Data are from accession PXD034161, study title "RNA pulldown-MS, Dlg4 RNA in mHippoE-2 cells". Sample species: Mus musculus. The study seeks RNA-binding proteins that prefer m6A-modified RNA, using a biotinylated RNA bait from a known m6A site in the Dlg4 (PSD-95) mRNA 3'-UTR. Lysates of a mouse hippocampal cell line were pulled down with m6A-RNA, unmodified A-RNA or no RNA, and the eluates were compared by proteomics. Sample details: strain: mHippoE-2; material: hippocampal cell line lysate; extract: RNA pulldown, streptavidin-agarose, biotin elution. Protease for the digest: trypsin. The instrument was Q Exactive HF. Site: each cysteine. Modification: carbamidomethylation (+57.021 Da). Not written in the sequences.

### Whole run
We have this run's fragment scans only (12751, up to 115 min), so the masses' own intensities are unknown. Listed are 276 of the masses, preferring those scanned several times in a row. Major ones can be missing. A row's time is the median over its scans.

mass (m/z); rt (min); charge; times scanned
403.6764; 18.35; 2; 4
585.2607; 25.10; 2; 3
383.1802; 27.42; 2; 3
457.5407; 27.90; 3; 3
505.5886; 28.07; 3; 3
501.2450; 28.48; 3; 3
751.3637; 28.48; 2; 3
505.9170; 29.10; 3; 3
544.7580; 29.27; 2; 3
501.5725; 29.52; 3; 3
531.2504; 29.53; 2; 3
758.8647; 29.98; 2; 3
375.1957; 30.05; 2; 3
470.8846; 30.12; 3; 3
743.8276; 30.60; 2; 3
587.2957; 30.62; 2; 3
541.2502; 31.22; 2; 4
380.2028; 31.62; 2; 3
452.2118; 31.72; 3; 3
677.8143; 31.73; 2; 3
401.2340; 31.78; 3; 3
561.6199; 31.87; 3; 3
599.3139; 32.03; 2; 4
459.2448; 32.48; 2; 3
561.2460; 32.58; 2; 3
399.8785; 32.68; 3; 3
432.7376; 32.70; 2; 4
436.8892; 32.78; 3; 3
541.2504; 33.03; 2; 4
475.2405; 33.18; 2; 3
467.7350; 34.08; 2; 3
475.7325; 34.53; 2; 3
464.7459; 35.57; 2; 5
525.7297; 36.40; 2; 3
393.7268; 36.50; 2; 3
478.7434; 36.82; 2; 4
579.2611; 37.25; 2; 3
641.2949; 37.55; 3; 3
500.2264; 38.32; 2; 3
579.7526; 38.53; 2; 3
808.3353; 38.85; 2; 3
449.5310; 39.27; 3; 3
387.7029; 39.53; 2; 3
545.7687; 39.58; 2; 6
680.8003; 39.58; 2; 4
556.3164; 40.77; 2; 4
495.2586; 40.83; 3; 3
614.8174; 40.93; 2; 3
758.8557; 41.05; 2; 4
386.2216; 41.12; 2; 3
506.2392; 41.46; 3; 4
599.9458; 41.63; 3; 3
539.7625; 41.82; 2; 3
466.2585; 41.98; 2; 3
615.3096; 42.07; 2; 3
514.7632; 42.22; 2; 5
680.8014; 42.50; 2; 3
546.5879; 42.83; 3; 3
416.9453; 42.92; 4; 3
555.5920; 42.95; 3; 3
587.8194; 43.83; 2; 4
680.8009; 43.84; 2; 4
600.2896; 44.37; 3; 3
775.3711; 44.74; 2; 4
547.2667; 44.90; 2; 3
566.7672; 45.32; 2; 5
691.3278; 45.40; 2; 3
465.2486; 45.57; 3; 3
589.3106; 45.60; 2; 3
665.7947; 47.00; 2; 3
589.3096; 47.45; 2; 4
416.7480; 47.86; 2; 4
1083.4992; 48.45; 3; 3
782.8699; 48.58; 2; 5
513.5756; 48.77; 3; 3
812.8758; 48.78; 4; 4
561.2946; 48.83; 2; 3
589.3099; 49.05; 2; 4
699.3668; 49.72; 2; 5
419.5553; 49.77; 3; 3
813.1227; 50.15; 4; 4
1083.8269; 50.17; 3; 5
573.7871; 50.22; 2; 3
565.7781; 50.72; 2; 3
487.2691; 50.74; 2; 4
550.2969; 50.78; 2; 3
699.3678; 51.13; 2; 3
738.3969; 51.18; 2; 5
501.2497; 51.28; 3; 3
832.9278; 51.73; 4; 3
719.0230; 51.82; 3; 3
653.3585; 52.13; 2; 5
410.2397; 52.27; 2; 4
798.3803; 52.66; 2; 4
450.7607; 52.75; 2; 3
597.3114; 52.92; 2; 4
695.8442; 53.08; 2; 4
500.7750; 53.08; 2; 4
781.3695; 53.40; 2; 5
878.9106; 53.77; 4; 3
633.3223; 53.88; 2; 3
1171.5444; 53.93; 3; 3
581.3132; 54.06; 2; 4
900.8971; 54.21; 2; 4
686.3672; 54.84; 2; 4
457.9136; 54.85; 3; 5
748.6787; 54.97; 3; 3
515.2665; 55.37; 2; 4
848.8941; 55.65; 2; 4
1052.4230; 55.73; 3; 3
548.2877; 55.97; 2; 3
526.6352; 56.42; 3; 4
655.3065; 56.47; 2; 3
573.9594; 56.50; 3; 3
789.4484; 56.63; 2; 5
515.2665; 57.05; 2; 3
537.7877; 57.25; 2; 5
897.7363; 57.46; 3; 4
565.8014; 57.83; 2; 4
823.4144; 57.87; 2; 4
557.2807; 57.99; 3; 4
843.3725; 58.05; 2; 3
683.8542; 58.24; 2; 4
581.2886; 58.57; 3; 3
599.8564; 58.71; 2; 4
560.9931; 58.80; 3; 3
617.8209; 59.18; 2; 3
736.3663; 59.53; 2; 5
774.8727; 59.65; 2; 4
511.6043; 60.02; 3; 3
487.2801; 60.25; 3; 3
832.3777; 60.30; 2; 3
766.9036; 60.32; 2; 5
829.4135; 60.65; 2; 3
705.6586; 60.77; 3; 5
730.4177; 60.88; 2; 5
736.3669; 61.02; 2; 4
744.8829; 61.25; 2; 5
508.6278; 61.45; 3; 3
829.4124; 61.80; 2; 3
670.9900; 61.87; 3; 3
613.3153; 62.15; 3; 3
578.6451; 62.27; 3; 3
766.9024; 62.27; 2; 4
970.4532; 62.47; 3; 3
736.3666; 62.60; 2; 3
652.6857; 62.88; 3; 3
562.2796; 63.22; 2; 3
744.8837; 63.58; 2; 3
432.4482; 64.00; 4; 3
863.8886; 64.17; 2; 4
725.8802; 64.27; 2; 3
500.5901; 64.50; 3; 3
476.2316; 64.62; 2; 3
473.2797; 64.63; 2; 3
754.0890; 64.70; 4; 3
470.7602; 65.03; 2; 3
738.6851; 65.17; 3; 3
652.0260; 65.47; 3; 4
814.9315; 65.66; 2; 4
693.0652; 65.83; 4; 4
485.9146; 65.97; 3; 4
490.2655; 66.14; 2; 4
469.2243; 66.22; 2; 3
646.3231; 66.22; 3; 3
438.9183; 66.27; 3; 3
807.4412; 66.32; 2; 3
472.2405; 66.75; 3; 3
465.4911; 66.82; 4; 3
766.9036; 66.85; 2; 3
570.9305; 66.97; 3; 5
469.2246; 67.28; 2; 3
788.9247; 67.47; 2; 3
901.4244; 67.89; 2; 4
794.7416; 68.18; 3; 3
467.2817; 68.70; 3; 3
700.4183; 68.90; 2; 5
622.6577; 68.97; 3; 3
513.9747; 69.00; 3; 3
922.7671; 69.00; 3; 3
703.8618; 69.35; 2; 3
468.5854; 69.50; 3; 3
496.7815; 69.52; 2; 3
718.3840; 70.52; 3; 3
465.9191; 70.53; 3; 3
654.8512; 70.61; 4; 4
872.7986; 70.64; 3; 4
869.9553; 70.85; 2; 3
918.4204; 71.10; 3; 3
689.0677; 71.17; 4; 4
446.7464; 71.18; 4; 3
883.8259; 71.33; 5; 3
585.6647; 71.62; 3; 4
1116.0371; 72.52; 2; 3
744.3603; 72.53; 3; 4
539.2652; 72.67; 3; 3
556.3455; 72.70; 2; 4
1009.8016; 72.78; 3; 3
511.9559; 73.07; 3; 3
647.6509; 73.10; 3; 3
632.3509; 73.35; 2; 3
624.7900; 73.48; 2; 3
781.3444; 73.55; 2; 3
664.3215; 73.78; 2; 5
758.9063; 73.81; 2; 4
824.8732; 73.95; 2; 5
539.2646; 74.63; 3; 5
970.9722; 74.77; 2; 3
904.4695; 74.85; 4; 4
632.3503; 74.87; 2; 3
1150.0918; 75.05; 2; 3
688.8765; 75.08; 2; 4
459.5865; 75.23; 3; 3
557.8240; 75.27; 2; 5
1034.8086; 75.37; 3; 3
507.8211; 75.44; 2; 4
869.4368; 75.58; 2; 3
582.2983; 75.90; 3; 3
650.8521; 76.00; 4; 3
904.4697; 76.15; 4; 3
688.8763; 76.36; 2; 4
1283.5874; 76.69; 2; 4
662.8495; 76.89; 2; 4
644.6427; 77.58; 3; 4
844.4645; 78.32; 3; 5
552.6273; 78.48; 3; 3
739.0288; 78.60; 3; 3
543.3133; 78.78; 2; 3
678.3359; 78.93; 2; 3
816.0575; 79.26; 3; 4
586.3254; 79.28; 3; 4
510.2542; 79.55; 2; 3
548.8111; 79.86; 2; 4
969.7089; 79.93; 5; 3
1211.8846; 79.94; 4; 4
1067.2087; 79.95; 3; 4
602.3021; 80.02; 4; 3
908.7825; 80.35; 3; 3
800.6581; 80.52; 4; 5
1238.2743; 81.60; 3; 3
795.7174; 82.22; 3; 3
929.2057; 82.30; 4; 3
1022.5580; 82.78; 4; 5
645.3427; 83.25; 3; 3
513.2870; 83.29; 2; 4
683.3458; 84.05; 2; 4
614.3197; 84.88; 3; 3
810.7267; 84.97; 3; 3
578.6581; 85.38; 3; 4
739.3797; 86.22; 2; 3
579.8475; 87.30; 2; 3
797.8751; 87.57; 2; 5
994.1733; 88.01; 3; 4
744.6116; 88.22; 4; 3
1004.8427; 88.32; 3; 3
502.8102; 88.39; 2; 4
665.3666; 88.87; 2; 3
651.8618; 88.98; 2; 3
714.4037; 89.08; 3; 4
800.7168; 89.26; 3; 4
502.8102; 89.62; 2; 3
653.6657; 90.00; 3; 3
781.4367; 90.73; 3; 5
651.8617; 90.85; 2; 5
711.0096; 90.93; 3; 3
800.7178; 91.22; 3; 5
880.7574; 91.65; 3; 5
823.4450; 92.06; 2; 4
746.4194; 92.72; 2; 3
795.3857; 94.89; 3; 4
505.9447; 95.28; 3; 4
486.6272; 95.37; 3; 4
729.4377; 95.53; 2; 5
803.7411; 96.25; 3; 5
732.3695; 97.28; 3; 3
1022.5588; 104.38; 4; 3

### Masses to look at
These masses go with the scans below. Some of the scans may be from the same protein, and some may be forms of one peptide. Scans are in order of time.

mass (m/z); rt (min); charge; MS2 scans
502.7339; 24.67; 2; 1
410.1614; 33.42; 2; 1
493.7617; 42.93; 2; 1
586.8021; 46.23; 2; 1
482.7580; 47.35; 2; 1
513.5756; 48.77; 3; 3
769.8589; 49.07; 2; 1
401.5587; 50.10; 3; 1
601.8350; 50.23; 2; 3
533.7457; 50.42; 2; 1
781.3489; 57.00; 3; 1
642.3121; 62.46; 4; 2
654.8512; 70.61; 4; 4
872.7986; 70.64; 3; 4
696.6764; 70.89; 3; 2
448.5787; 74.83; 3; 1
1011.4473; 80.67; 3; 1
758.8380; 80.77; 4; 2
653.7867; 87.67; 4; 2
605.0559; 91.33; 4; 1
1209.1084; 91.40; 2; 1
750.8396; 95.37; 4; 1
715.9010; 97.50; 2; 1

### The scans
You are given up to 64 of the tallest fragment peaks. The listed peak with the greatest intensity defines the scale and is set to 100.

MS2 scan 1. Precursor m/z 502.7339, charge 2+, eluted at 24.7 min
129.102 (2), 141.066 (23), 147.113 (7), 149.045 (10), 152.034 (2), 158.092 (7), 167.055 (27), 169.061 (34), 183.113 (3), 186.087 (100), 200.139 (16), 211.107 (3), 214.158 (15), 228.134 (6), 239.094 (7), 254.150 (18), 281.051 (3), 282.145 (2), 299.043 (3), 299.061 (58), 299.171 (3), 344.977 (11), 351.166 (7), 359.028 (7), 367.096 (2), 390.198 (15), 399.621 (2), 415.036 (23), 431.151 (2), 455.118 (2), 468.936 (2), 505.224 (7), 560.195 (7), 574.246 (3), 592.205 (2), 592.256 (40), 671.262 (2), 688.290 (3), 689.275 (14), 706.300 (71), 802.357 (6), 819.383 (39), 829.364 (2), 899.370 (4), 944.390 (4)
Ions assigned:
186.087,b2
706.300,y6
592.256,y5
819.383,y7
169.061,b2-NH3
200.139,int(NI-CO)
390.198,y3
689.275,y6-NH3
147.113,y1
158.092,a2
505.224,y4
802.357,y7-NH3
228.134,int(NI)
299.171,b3
574.246,y5-H2O
688.290,y6-H2O
129.102,y1-H2O
431.151,int(NSDN)
282.145,b3-NH3
Interpretation: ANINSDNEK
Probability correct: 0.99
Protein: ATP-dependent DNA/RNA helicase DHX36 (Dhx36, Q8VHK9)

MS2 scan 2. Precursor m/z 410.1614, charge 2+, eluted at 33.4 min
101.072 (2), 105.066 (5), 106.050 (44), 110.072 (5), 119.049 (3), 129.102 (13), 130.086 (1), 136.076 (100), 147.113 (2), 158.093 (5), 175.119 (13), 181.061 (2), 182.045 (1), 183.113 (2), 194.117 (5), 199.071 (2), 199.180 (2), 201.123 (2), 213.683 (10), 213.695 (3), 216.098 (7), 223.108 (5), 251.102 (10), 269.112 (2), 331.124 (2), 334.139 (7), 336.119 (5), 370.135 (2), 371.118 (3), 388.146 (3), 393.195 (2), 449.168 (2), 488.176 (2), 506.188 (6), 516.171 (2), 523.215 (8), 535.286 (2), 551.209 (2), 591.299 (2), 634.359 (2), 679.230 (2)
Ions assigned:
136.076,immonium Y
106.050,y1
251.102,y2-H2O
523.215,a5
216.098,b2
336.119,int(DGY)
371.118,b4-NH3
388.146,b4
331.124,b3
370.135,b4-H2O
551.209,b5
199.071,b2-NH3
101.072,immonium Q
269.112,y2
Interpretation: SQDGYYS
Probability correct: 0.98
Protein: ATP-dependent DNA/RNA helicase DHX36 (Dhx36, Q8VHK9)

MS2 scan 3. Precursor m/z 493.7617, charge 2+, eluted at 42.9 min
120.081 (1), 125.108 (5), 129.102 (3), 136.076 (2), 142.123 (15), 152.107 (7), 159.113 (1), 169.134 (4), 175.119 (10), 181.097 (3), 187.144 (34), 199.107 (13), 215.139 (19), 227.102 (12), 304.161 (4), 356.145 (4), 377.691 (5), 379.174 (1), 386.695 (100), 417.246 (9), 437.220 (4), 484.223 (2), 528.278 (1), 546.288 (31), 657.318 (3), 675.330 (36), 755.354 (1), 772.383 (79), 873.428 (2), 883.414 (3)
Ions assigned:
386.695,y6 2+
772.383,y6
675.330,y5
187.144,a2
546.288,y4
215.139,b2
199.107,int(TP)
227.102,int(PE)
175.119,y1
417.246,y3
377.691,y6-H2O 2+
437.220,y7 2+
356.145,int(PEE)
304.161,y2
657.318,y5-H2O
181.097,int(TP-H2O)
873.428,y7
528.278,y4-H2O
755.354,y6-NH3
Interpretation: LTPEEIER
Probability correct: 0.99
Protein: Endoplasmic reticulum chaperone BiP (Hspa5, P20029)

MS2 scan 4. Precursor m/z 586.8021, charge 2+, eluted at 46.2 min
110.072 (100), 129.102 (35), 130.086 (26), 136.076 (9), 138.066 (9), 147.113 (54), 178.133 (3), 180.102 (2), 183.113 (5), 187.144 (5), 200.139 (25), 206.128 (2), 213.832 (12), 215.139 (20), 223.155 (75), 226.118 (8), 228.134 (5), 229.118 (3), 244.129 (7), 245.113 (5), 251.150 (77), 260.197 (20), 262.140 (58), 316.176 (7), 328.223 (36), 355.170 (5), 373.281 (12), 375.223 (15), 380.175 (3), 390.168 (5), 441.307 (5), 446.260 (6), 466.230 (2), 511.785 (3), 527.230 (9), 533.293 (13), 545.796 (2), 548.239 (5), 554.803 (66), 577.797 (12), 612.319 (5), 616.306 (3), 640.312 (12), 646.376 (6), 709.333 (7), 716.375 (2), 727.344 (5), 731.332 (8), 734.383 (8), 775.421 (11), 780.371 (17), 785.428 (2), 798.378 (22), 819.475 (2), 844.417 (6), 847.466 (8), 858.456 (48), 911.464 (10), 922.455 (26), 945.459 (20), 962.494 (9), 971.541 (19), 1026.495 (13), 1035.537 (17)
Ions assigned:
110.072,immonium H
251.150,b2
223.155,a2
554.803,parent-CH4SO 2+
262.140,y2
147.113,y1
858.456,y8-CH4SO
129.102,y1-H2O
922.455,y8
130.086,y1-NH3
798.378,b7
971.541,y9-CH4SO
1035.537,y9
780.371,b7-H2O
375.223,y3
1026.495,b9
533.293,y5
577.797,parent-H2O 2+
640.312,b5
775.421,y7
911.464,b8
527.230,b4
962.494,b9-CH4SO
847.466,b8-CH4SO
734.383,b7-CH4SO
244.129,y2-H2O
709.333,b6-H2O
646.376,y6
446.260,y4
612.319,a5
390.168,int(LM[Oxidation]E)
355.170,b6-H2O 2+
245.113,y2-NH3
727.344,b6
229.118,int(LD)
380.175,b3-H2O
Interpretation: HLM[Oxidation]ELSALDK
Probability correct: 0.99
Protein: ATP-dependent DNA/RNA helicase DHX36 (Dhx36, Q8VHK9)

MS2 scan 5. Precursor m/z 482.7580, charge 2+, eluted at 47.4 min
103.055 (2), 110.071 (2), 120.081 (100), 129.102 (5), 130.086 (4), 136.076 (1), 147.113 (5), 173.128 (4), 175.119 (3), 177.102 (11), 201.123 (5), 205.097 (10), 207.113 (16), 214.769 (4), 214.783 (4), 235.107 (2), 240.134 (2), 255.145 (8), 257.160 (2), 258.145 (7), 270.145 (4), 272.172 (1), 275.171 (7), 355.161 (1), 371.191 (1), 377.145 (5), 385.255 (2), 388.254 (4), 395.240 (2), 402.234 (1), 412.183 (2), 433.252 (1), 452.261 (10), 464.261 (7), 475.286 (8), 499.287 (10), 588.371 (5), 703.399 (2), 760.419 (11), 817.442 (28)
Ions assigned:
120.081,immonium F
817.442,y8
760.419,y7
177.102,a2
205.097,b2
475.286,y4
258.145,y2-NH3
275.171,y2
147.113,y1
588.371,y5
201.123,int(IS)
129.102,y1-H2O
377.145,b4
130.086,y1-NH3
388.254,y3
173.128,int(IS-CO)
257.160,y2-H2O
703.399,y6
Interpretation: FGGDISIQK
Probability correct: 0.99
Protein: ATP-dependent DNA/RNA helicase DHX36 (Dhx36, Q8VHK9)

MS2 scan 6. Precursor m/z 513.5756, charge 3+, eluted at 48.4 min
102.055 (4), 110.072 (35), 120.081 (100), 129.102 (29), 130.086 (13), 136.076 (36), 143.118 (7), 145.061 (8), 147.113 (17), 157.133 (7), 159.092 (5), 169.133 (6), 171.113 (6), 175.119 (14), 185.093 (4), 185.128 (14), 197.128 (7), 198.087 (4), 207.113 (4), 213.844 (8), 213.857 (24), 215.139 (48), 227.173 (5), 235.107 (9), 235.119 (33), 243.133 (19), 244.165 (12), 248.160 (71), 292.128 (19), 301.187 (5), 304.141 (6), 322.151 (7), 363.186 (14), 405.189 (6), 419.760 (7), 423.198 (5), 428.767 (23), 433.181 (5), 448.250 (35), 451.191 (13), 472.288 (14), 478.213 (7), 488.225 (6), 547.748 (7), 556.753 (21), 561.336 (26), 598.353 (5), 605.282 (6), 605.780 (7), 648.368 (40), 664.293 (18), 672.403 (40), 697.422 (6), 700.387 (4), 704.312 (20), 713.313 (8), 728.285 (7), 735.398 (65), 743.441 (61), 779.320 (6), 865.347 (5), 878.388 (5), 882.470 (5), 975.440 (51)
Ions assigned:
248.160,y2
975.440,y8
215.139,a2
110.072,immonium H
129.102,y1-H2O
556.753,y9 2+
704.312,y12-H2O 2+
243.133,b2
664.293,y5
147.113,y1
363.186,y3
130.086,y1-NH3
451.191,int(ESPH)
713.313,y12 2+
322.151,int(SPH)
478.213,y4
728.285,int(PVDWDD)
547.748,y9-H2O 2+
605.780,y10 2+ iso1
779.320,y6
488.225,y8 2+
304.141,int(SPH-H2O)
605.282,y10 2+
159.092,immonium W
878.388,y7
102.055,immonium E
Interpretation: IESPHPVDWDDTK
Probability correct: 0.99
Protein: ATP-dependent DNA/RNA helicase DHX36 (Dhx36, Q8VHK9)

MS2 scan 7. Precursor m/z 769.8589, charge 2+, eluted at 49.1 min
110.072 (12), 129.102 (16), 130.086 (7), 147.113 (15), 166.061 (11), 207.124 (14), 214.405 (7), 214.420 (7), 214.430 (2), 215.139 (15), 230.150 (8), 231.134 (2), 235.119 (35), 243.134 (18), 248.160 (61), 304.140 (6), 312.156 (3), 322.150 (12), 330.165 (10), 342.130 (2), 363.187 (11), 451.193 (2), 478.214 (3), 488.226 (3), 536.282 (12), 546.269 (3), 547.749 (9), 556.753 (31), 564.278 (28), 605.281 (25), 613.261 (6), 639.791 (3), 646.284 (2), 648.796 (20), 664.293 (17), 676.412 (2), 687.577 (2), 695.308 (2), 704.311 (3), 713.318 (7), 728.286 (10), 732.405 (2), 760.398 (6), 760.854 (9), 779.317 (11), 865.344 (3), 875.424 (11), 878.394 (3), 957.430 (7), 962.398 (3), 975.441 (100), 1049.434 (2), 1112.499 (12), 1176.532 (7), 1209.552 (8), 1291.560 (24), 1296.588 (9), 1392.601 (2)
The same neutral mass as scan 6, in a different charge state. Recurring here: that scan's y5, y6, y7, y8, y8 2+, y9 2+, y10 2+ and y12 2+.
Ions assigned:
975.441,y8
248.160,y2
235.119,int(PH)
556.753,y9 2+
564.278,b5
605.281,y10 2+
1291.560,b11
648.796,y11 2+
243.134,b2
664.293,y5
129.102,y1-H2O
215.139,a2
147.113,y1
207.124,int(PH-CO)
536.282,a5
110.072,immonium H
1112.499,y9
322.150,int(SPH)
363.187,y3
779.317,y6
875.424,b8
728.286,int(PVDWDD)
330.165,b3
760.854,parent-H2O 2+
1296.588,y11
547.749,y9-H2O 2+
230.150,y2-H2O
1209.552,y10
957.430,y8-H2O
713.318,y12 2+
1176.532,b10
130.086,y1-NH3
613.261,int(PVDWD)
304.140,int(SPH-H2O)
760.398,b7
478.214,y4
704.311,y12-H2O 2+
878.394,y7
546.269,b5-H2O
312.156,b3-H2O
488.226,y8 2+
639.791,y11-H2O 2+
646.284,b11 2+
451.193,int(ESPH)
1392.601,b12
732.405,a7
231.134,y2-NH3
Interpretation: IESPHPVDWDDTK
Probability correct: 0.99
Protein: ATP-dependent DNA/RNA helicase DHX36 (Dhx36, Q8VHK9)

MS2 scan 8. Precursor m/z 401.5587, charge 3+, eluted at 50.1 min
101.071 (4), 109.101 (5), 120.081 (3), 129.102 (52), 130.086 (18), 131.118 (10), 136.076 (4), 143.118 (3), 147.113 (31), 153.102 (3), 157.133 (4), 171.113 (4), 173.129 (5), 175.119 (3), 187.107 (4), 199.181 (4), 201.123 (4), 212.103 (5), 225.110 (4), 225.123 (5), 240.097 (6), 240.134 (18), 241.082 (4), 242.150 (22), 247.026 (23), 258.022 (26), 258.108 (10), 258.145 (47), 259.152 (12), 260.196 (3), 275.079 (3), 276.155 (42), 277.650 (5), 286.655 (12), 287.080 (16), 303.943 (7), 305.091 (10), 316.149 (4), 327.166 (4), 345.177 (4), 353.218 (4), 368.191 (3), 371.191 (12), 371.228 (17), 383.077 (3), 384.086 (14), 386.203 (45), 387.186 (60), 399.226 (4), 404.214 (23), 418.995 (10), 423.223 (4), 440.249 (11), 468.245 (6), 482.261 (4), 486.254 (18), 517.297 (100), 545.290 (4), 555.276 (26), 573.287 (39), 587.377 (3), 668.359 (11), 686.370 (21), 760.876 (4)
Ions assigned:
517.297,y4
387.186,y3-NH3
129.102,y1-H2O
258.145,b2
386.203,y3-H2O
276.155,y2
573.287,b5
147.113,y1
555.276,b5-H2O
404.214,y3
242.150,int(LQ)
686.370,b6
240.134,b2-H2O
130.086,y1-NH3
486.254,b4
371.228,b3
371.191,int(LQE)
259.152,y4 2+
668.359,b6-H2O
258.108,int(QE)
468.245,b4-H2O
240.097,int(QE-H2O)
173.129,int(SL-CO)
201.123,int(SL)
316.149,int(LDS)
545.290,a5
101.071,immonium Q
353.218,b3-H2O
Interpretation: KELDSLLQEK
Probability correct: 0.99
Protein: ATP-dependent DNA/RNA helicase DHX36 (Dhx36, Q8VHK9)

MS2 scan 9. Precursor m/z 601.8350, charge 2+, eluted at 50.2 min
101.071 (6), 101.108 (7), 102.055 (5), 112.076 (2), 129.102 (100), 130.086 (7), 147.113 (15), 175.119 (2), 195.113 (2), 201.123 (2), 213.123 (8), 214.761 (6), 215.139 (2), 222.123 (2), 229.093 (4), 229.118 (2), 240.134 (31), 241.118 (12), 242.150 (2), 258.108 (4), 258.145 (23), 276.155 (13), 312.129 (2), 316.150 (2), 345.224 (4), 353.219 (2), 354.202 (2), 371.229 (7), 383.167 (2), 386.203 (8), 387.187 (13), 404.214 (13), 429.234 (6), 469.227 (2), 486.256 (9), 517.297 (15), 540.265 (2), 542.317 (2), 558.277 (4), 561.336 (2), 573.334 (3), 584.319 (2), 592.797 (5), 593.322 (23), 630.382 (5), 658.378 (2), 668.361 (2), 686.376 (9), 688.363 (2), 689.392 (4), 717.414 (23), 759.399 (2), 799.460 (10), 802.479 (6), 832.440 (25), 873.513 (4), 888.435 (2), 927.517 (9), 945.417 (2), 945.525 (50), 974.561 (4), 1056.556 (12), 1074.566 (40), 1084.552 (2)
The same neutral mass as scan 8, at another charge and at about the same time. Recurring here: that scan's b2, b3, b4, b6, y1, y2, y3 and y4.
Ions assigned:
129.102,y1-H2O
945.525,y8
1074.566,y9
240.134,b2-H2O
832.440,y7
258.145,b2
593.322,parent-NH3 2+
717.414,y6
147.113,y1
517.297,y4
387.187,y3-NH3
404.214,y3
276.155,y2
241.118,b2-NH3
1056.556,b9
799.460,b7
927.517,b8
686.376,b6
486.256,b4
386.203,y3-H2O
130.086,y1-NH3
101.108,a1
371.229,b3
429.234,int(LDSL)
101.071,immonium Q
102.055,immonium E
630.382,y5
258.108,int(QE)
353.219,b3-H2O
668.361,b6-H2O
469.227,b4-NH3
242.150,int(LQ)
316.150,int(LDS)
354.202,b3-NH3
229.118,int(LD)
658.378,a6
201.123,int(SL)
Interpretation: KELDSLLQEK
Probability correct: 0.99
Protein: ATP-dependent DNA/RNA helicase DHX36 (Dhx36, Q8VHK9)

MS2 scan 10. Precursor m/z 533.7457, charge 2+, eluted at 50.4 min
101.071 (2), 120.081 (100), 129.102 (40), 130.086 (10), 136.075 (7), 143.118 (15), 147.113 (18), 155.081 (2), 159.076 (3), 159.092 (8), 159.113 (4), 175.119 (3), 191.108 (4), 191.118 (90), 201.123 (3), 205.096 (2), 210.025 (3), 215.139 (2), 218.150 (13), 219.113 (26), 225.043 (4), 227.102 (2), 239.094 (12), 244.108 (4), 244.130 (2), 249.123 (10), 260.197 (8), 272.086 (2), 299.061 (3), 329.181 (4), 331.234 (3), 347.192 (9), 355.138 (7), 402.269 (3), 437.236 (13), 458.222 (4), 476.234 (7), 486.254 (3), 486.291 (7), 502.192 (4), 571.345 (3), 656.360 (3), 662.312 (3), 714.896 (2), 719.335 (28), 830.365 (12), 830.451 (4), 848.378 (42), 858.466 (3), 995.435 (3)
Ions assigned:
120.081,immonium F
191.118,a2
848.378,y7
129.102,y1-H2O
719.335,y6
219.113,b2
147.113,y1
218.150,y2
830.365,y7-H2O
130.086,y1-NH3
347.192,y3
159.092,immonium W
476.234,y4
244.108,int(GW)
458.222,y4-H2O
502.192,int(EGWE)
329.181,y3-H2O
662.312,y5
201.123,y2-NH3
Interpretation: AFEGWEEAK
Probability correct: 0.99
Protein: ATP-dependent DNA/RNA helicase DHX36 (Dhx36, Q8VHK9)

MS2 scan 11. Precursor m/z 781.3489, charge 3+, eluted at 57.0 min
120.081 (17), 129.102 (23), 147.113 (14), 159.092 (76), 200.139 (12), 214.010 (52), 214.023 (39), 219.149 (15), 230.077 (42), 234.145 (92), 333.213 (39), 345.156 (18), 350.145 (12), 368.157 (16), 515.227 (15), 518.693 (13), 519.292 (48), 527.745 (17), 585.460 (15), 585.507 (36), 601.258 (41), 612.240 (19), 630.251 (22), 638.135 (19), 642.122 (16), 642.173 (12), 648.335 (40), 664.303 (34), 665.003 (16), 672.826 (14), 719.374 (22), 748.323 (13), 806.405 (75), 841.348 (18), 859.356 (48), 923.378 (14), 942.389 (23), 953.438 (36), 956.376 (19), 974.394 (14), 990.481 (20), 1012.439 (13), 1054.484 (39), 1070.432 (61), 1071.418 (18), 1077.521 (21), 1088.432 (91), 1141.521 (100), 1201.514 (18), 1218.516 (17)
Ions assigned:
1141.521,y10
234.145,y2
1088.432,b9
159.092,immonium W
806.405,y7
1070.432,b9-H2O
519.292,y4
859.356,b7
230.077,int(N[Deamidated]N)
601.258,b10 2+
648.335,y5
1054.484,y9
333.213,y3
953.438,y8
129.102,y1-H2O
719.374,y6
630.251,b5
1077.521,y10-CH4SO
612.240,b5-H2O
956.376,b8-H2O
841.348,b7-H2O
1201.514,b10
527.745,y9 2+
120.081,immonium F
368.157,b3
515.227,b4
147.113,y1
974.394,b8
350.145,b3-H2O
Interpretation: ETHFDTQN[Deamidated]NISTM[Oxidation]SAEWVSK
Probability correct: 0.90
Could also be: ETHFDTQNN[Deamidated]ISTM[Oxidation]SAEWVSK (prob. 0.05)
Protein: ATP-dependent DNA/RNA helicase DHX36 (Dhx36, Q8VHK9)

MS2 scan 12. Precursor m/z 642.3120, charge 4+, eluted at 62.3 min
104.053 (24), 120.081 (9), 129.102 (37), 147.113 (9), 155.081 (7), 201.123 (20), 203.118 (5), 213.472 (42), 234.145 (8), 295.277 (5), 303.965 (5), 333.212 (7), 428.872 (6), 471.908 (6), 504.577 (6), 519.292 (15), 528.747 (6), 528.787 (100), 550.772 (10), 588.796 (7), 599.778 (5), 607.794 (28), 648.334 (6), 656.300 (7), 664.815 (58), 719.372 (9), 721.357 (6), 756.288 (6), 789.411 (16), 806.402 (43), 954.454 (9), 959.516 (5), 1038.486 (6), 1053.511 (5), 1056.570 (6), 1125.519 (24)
Compared with scan 11, the neutral mass is about 224.19 Da heavier. Shared peaks include that scan's y1, y2, y3, y4, y5, y6 and y7.
Ions assigned:
664.815,b11 2+
806.402,y7
129.102,y1-H2O
607.794,b10 2+
104.053,immonium M
1125.519,y10
201.123,int(IS)
519.292,y4
550.772,b9 2+
120.081,immonium F
147.113,y1
719.372,y6
234.145,y2
333.212,y3
656.300,b11-NH3 2+
1038.486,y9
648.334,y5
721.357,b12 2+
Interpretation: IKETHFDTQNNISTMSAEWVSK
Probability correct: 0.99
Protein: ATP-dependent DNA/RNA helicase DHX36 (Dhx36, Q8VHK9)

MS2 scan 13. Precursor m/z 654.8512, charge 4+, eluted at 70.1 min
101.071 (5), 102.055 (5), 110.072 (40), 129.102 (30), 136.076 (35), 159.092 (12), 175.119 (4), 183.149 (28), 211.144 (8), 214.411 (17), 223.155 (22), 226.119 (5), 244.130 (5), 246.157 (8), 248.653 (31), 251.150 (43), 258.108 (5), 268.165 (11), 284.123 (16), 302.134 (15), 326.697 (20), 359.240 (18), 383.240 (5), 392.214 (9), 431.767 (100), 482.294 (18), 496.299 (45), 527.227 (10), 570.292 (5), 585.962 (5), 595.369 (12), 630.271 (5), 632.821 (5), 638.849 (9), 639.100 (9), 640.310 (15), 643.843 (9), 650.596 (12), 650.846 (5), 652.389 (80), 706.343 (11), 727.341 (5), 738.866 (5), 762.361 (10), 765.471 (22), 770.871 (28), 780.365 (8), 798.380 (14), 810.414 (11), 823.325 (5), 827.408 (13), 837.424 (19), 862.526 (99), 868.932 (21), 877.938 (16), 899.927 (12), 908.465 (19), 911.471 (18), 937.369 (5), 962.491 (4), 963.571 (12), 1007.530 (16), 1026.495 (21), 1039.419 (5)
Against scan 4, this peptide measures about 1443.79 Da heavier. Recurring here: that scan's b2, b4, b5, b6, b7, b8 and b9.
Ions assigned:
431.767,y8 2+
862.526,y8
652.389,y6
496.299,y4
251.150,b2
110.072,immonium H
248.653,y4 2+
770.871,b13 2+
183.149,int(PL-CO)
223.155,a2
765.471,y7
868.932,b15-H2O 2+
1026.495,b9
326.697,y6 2+
359.240,y3
911.471,b8
482.294,y9 2+
877.938,b15 2+
640.310,b5
798.380,b7
827.408,b14 2+
963.571,y9
650.596,parent-NH3 4+
595.369,y5
268.165,int(PLG)
706.343,b12 2+
762.361,b13-NH3 2+
527.227,b4
639.100,parent-CH4SO 4+ iso1
638.849,parent-CH4SO 4+
211.144,int(PL)
246.157,y2
780.365,b7-H2O
244.130,int(DK)
727.341,b6
102.055,immonium E
632.821,b11-H2O 2+
650.846,parent-NH3 4+ iso1
101.071,immonium Q
258.108,int(QE)
383.240,y7 2+
175.119,y1
962.491,b9-CH4SO
Interpretation: HLM[Oxidation]ELSALDKQEELTPLGVHLAR
Probability correct: 0.99
Protein: ATP-dependent DNA/RNA helicase DHX36 (Dhx36, Q8VHK9)

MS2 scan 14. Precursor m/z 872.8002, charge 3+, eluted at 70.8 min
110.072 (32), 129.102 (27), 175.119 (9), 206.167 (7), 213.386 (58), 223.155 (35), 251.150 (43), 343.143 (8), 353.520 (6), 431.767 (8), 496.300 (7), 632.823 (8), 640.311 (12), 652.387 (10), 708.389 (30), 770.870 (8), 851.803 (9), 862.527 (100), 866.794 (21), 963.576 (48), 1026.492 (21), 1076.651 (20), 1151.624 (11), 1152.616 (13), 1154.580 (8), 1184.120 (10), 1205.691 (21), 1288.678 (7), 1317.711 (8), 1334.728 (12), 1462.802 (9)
Same neutral mass as scan 13, at another charge. Shared peaks include scan 13's b9, b13 2+, y1, y4, y6, y8, y8 2+ and y9.
Ions assigned:
862.527,y8
963.576,y9
251.150,b2
223.155,a2
110.072,immonium H
866.794,parent-H2O 3+
1205.691,y11
1026.492,b9
1076.651,y10
640.311,b5
1334.728,y12
652.387,y6
175.119,y1
1462.802,y13
632.823,b11-H2O 2+
1317.711,y12-NH3
431.767,y8 2+
1154.580,b10
770.870,b13 2+
496.300,y4
Interpretation: HLM[Oxidation]ELSALDKQEELTPLGVHLAR
Probability correct: 0.99
Protein: ATP-dependent DNA/RNA helicase DHX36 (Dhx36, Q8VHK9)

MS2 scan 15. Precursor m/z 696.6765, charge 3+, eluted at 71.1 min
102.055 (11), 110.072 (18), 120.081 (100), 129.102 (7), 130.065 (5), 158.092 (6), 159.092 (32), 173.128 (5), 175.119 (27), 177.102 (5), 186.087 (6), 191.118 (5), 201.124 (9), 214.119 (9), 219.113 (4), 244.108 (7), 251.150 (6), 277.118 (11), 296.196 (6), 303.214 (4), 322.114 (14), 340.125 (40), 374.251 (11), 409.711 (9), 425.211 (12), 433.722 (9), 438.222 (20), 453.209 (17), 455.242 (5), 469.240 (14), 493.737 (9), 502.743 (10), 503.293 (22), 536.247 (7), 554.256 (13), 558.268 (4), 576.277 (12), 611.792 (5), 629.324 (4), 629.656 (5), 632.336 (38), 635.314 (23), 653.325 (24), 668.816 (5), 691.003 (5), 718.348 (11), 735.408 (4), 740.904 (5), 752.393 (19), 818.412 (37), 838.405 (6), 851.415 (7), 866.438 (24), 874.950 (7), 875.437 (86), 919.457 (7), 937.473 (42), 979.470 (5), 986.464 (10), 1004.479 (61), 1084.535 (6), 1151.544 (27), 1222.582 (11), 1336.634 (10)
Ions assigned:
120.081,immonium F
875.437,y7
1004.479,y8
937.473,b9
340.125,b3
632.336,y5
818.412,y6
159.092,immonium W
1151.544,y9
175.119,y1
866.438,b8
653.325,b6
635.314,b6-H2O
503.293,y4
438.222,y7 2+
752.393,b7
110.072,immonium H
453.209,b4
469.240,b9 2+
322.114,b3-H2O
554.256,b5
425.211,b8-NH3 2+
576.277,y9 2+
277.118,int(FE)
102.055,immonium E
374.251,y3
718.348,y12 2+
1222.582,y10
986.464,y8-H2O
502.743,y8 2+
1336.634,y11
433.722,b8 2+
201.124,int(TV)
493.737,y8-H2O 2+
409.711,y6 2+
214.119,int(VN)
874.950,y15 2+
536.247,b5-H2O
244.108,int(GW)
919.457,b9-H2O
1084.535,b10
251.150,int(HL)
186.087,int(NA)
158.092,y1-NH3
611.792,y10 2+
173.128,int(TV-CO)
629.656,y16 3+ iso1
691.003,parent-NH3 3+
191.118,int(AF-CO)
668.816,y11 2+
219.113,int(AF)
303.214,y2
629.324,y16 3+
Interpretation: SDHLTVVNAFEGWEEAKR
Probability correct: 0.99
Protein: ATP-dependent DNA/RNA helicase DHX36 (Dhx36, Q8VHK9)

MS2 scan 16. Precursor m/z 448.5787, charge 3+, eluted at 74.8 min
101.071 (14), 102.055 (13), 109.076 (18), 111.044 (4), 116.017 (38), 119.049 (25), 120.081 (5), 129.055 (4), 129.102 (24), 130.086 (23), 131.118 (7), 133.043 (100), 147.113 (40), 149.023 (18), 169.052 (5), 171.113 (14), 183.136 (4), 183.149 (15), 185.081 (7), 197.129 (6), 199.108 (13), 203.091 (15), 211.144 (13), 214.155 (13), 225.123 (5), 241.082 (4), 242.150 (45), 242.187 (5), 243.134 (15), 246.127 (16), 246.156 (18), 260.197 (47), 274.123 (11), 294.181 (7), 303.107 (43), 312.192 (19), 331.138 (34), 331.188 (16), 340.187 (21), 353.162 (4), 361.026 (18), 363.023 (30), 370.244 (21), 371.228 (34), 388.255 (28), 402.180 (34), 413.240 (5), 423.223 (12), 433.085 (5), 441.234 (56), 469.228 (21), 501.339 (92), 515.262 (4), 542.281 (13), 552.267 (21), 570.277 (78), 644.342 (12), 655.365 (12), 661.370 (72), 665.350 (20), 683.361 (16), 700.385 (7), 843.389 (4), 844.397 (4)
Ions assigned:
133.043,immonium C(cam)
501.339,y4
570.277,b5
661.370,y5
441.234,b4
260.197,y2
242.150,int(LQ)
147.113,y1
371.228,y3-NH3
402.180,int(CLQ)
388.255,y3
129.102,y1-H2O
130.086,y1-NH3
370.244,y3-H2O
552.267,b5-H2O
469.228,int(PLEE)
340.187,int(PLE)
665.350,b6-H2O
312.192,b3
331.188,y5 2+
246.127,int(LC-CO)
683.361,b6
183.149,int(PL-CO)
243.134,int(LE)
171.113,a2
101.071,immonium Q
102.055,immonium E
211.144,int(PL)
214.155,int(LQ-CO)
542.281,a5
199.108,b2
655.365,a6
644.342,y5-NH3
423.223,b4-H2O
274.123,int(LC)
294.181,b3-H2O
225.123,int(LE-H2O)
242.187,y2-H2O
413.240,a4
844.397,b7 iso1
843.389,b7
515.262,int(LCLQ)
Interpretation: TPLEELCLQIK
Probability correct: 0.99
Protein: ATP-dependent DNA/RNA helicase DHX36 (Dhx36, Q8VHK9)

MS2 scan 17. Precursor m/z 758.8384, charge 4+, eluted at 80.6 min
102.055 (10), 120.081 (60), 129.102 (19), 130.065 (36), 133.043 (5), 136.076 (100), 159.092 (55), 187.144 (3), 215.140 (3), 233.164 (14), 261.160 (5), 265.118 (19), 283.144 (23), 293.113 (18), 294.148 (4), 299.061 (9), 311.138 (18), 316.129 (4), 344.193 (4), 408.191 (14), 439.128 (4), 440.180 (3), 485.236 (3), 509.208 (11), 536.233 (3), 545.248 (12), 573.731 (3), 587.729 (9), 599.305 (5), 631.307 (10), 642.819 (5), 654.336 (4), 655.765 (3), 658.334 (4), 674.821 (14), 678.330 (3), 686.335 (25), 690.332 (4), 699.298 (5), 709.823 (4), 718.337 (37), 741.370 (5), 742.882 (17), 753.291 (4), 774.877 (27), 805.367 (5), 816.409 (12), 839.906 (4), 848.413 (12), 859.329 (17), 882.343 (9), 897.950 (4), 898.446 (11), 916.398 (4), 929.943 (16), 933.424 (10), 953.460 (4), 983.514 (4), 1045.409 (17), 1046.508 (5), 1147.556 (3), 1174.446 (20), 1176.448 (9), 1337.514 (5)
Ions assigned:
136.076,immonium Y
120.081,immonium F
159.092,immonium W
718.337,y12 2+
774.877,y13 2+
686.335,y12-CH4SO 2+
283.144,int(YF-CO)
1174.446,b8
129.102,y1-H2O
265.118,a2
311.138,int(YF)
293.113,b2
742.882,y13-CH4SO 2+
859.329,b6
1045.409,b7
929.943,y15 2+
408.191,y3
233.164,int(FL-CO)
674.821,y11 2+
848.413,y14 2+
816.409,y14-CH4SO 2+
545.248,y4
933.424,y7
631.307,y10 2+
102.055,immonium E
587.729,b8 2+
642.819,y11-CH4SO 2+
1337.514,b9
133.043,immonium C(cam)
1046.508,y8
261.160,int(FL)
699.298,b5
741.370,y6-CH4SO
599.305,y10-CH4SO 2+
805.367,y6
316.129,int(WE)
658.334,y5
709.823,y12-NH3 2+
916.398,y7-NH3
294.148,y2
344.193,y3-CH4SO
439.128,int(DYC)
839.906,y14-NH3 2+
897.950,y15-CH4SO 2+
536.233,b4
187.144,int(TL-CO)
440.180,int(EYF)
215.140,int(TL)
1147.556,y9
Interpretation: YEKDYCWEYFLSSNTLQM[Oxidation]LHNM[Oxidation]K
Probability correct: 0.99
Protein: ATP-dependent DNA/RNA helicase DHX36 (Dhx36, Q8VHK9)

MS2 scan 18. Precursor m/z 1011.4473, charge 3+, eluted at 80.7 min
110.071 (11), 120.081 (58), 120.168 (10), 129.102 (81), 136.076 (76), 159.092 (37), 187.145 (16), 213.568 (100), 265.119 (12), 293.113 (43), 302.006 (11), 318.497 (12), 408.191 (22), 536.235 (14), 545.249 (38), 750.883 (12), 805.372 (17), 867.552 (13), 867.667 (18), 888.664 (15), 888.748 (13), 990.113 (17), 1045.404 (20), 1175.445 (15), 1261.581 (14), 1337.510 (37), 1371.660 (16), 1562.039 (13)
Same neutral mass as scan 17, at another charge and at about the same time. Recurring here: scan 17's b2, b4, b7, b9, y3, y4 and y6.
Ions assigned:
129.102,y1-H2O
136.076,immonium Y
120.081,immonium F
293.113,b2
545.249,y4
1337.510,b9
159.092,immonium W
408.191,y3
1045.404,b7
990.113,parent-CH4SO 3+
805.372,y6
1371.660,y12-CH4SO
536.235,b4
265.119,a2
110.071,immonium H
Interpretation: YEKDYCWEYFLSSNTLQM[Oxidation]LHNM[Oxidation]K
Probability correct: 0.90
Protein: ATP-dependent DNA/RNA helicase DHX36 (Dhx36, Q8VHK9)

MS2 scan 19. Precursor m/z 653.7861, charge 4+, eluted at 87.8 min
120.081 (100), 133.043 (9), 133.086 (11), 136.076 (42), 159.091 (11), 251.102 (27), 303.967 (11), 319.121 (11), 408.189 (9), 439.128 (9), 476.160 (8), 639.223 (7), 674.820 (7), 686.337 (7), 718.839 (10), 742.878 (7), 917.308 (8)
Relative to scan 17, the neutral mass is about 420.21 Da lighter. Shared peaks include that scan's y3 and y11 2+. Shifted by that mass: that scan's b6 to 439.128 (b3 here), b9 to 917.308 (b6 here).
Ions assigned:
120.081,immonium F
136.076,immonium Y
251.102,a2
159.091,immonium W
439.128,b3
133.043,immonium C(cam)
408.189,y3
917.308,b6
476.160,int(CWE)
674.820,y11 2+
639.223,int(YCWE)
Interpretation: DYCWEYFLSSNTLQM[Oxidation]LHNM[Oxidation]K
Probability correct: 0.60
Protein: ATP-dependent DNA/RNA helicase DHX36 (Dhx36, Q8VHK9), if the peptide is right

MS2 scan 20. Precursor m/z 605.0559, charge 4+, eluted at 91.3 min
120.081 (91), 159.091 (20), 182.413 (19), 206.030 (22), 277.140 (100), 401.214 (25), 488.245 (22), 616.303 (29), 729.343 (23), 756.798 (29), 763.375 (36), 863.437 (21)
Ions assigned:
120.081,immonium F
763.375,y6
616.303,y5
401.214,y3
729.343,b6
488.245,y4
159.091,immonium W
Interpretation: DKDQEIIAVDEWIVFQSPER
Probability correct: 0.90
Protein: ATP-dependent DNA/RNA helicase DHX36 (Dhx36, Q8VHK9)

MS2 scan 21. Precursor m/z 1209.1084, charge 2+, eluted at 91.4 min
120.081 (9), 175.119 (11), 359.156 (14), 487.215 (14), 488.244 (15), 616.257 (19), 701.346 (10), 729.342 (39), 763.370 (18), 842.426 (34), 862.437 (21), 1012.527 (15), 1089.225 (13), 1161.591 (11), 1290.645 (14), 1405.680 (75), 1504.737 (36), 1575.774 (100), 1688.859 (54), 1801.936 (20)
Same neutral mass as scan 20, in a different charge state and at about the same time. The peaks in common include that scan's b6, y4 and y6.
Ions assigned:
1575.774,y13
1405.680,y11
1688.859,y14
729.342,b6
1504.737,y12
842.426,b7
862.437,y7
616.257,b5
763.370,y6
488.244,y4
1012.527,b9
359.156,b3
487.215,b4
1290.645,y10
1161.591,y9
175.119,y1
701.346,a6
120.081,immonium F
Interpretation: DKDQEIIAVDEWIVFQSPER
Probability correct: 0.99
Protein: ATP-dependent DNA/RNA helicase DHX36 (Dhx36, Q8VHK9)

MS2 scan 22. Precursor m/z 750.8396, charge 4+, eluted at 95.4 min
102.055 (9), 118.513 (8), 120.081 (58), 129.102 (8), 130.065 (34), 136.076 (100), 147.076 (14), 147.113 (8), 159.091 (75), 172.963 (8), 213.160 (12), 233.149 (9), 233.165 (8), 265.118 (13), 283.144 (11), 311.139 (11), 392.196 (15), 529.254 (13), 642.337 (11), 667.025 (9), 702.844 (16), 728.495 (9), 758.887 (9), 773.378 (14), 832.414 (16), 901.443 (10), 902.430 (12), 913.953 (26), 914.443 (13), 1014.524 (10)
Against scan 17, the neutral mass is about 32.00 Da lighter. Moved by the same mass, divided by the ion's charge: scan 17's y6 to 773.378, y7 to 901.443, y8 to 1014.524, y13 2+ to 758.887, y14 2+ to 832.414.
Ions assigned:
136.076,immonium Y
159.091,immonium W
120.081,immonium F
913.953,y15 2+
832.414,y14 2+
392.196,y3
773.378,y6
265.118,a2
529.254,y4
283.144,int(YF-CO)
642.337,y5
311.139,int(YF)
901.443,y7
1014.524,y8
758.887,y13 2+
102.055,immonium E
147.113,y1
129.102,y1-H2O
Interpretation: YEKDYCWEYFLSSNTLQMLHNMK
Probability correct: 0.90
Protein: ATP-dependent DNA/RNA helicase DHX36 (Dhx36, Q8VHK9)

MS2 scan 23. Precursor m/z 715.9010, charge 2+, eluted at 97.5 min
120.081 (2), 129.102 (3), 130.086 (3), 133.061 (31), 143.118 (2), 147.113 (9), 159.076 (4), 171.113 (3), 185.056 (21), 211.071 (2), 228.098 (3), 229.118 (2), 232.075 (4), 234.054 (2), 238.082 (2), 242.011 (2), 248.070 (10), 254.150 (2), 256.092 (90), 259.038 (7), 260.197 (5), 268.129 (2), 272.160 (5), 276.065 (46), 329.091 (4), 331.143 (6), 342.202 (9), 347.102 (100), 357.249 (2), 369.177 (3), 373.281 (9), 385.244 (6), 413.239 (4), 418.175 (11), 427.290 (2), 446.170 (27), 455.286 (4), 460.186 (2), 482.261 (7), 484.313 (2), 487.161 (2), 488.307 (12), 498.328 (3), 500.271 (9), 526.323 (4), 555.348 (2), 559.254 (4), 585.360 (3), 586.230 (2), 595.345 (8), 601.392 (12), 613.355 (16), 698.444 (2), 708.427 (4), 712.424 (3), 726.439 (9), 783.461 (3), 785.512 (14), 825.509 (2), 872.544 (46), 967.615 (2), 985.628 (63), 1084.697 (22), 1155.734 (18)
Ions assigned:
347.102,b3
985.628,y9
872.544,y8
276.065,b2
446.170,b4
1084.697,y10
1155.734,y11
785.512,y7
601.392,y5
488.307,y4
418.175,a4
248.070,a2
373.281,y3
342.202,int(ILD)
147.113,y1
385.244,int(LSAI)
331.143,int(CAV)
260.197,y2
272.160,int(LSA)
232.075,int(CA)
559.254,b5
159.076,int(SA)
455.286,int(ILDL)
413.239,int(AILD)
329.091,b3-H2O
130.086,y1-NH3
171.113,int(AV)
129.102,y1-H2O
967.615,y9-H2O
229.118,int(LD)
143.118,int(AV-CO)
254.150,int(LSA-H2O)
484.313,y9-H2O 2+
Interpretation: DCAVLSAILDLIK
Probability correct: 0.99
Protein: ATP-dependent DNA/RNA helicase DHX36 (Dhx36, Q8VHK9)

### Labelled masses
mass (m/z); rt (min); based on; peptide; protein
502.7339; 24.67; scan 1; ANINSDNEK; Dhx36
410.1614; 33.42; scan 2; SQDGYYS; Dhx36
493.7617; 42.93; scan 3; LTPEEIER; Hspa5
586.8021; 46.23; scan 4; HLM[Oxidation]ELSALDK; Dhx36
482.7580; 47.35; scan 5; FGGDISIQK; Dhx36
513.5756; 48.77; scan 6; IESPHPVDWDDTK; Dhx36
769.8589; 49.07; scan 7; IESPHPVDWDDTK; Dhx36
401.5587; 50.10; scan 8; KELDSLLQEK; Dhx36
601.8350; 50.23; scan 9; KELDSLLQEK; Dhx36
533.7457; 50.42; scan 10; AFEGWEEAK; Dhx36
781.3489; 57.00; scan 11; ETHFDTQN[Deamidated]NISTM[Oxidation]SAEWVSK (site uncertain); Dhx36
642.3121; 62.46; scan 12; IKETHFDTQNNISTMSAEWVSK; Dhx36
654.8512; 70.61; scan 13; HLM[Oxidation]ELSALDKQEELTPLGVHLAR; Dhx36
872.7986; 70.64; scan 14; HLM[Oxidation]ELSALDKQEELTPLGVHLAR; Dhx36
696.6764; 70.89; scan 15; SDHLTVVNAFEGWEEAKR; Dhx36
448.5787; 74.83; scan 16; TPLEELCLQIK; Dhx36
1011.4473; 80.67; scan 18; YEKDYCWEYFLSSNTLQM[Oxidation]LHNM[Oxidation]K; Dhx36
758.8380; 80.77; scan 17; YEKDYCWEYFLSSNTLQM[Oxidation]LHNM[Oxidation]K; Dhx36
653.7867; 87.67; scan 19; DYCWEYFLSSNTLQM[Oxidation]LHNM[Oxidation]K (uncertain); Dhx36, if the peptide is right
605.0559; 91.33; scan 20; DKDQEIIAVDEWIVFQSPER; Dhx36
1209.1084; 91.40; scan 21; DKDQEIIAVDEWIVFQSPER; Dhx36
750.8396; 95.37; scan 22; YEKDYCWEYFLSSNTLQMLHNMK; Dhx36
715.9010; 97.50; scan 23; DCAVLSAILDLIK; Dhx36

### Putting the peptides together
- Scans 1, 2, 4, 5, 6, 7, 8, 9, 10, 11, 12, 13, 14, 15, 16, 17, 18, 20, 21, 22 and 23: 15 peptides of ATP-dependent DNA/RNA helicase DHX36 (Dhx36, Q8VHK9). These scans cover residues 565-586, 627-637, 666-688, 747-764, 769-791, 814-822, 906-934, 944-966, 969-981 and 995-1001 of its 1001 residues. Scan 19 may belong here too.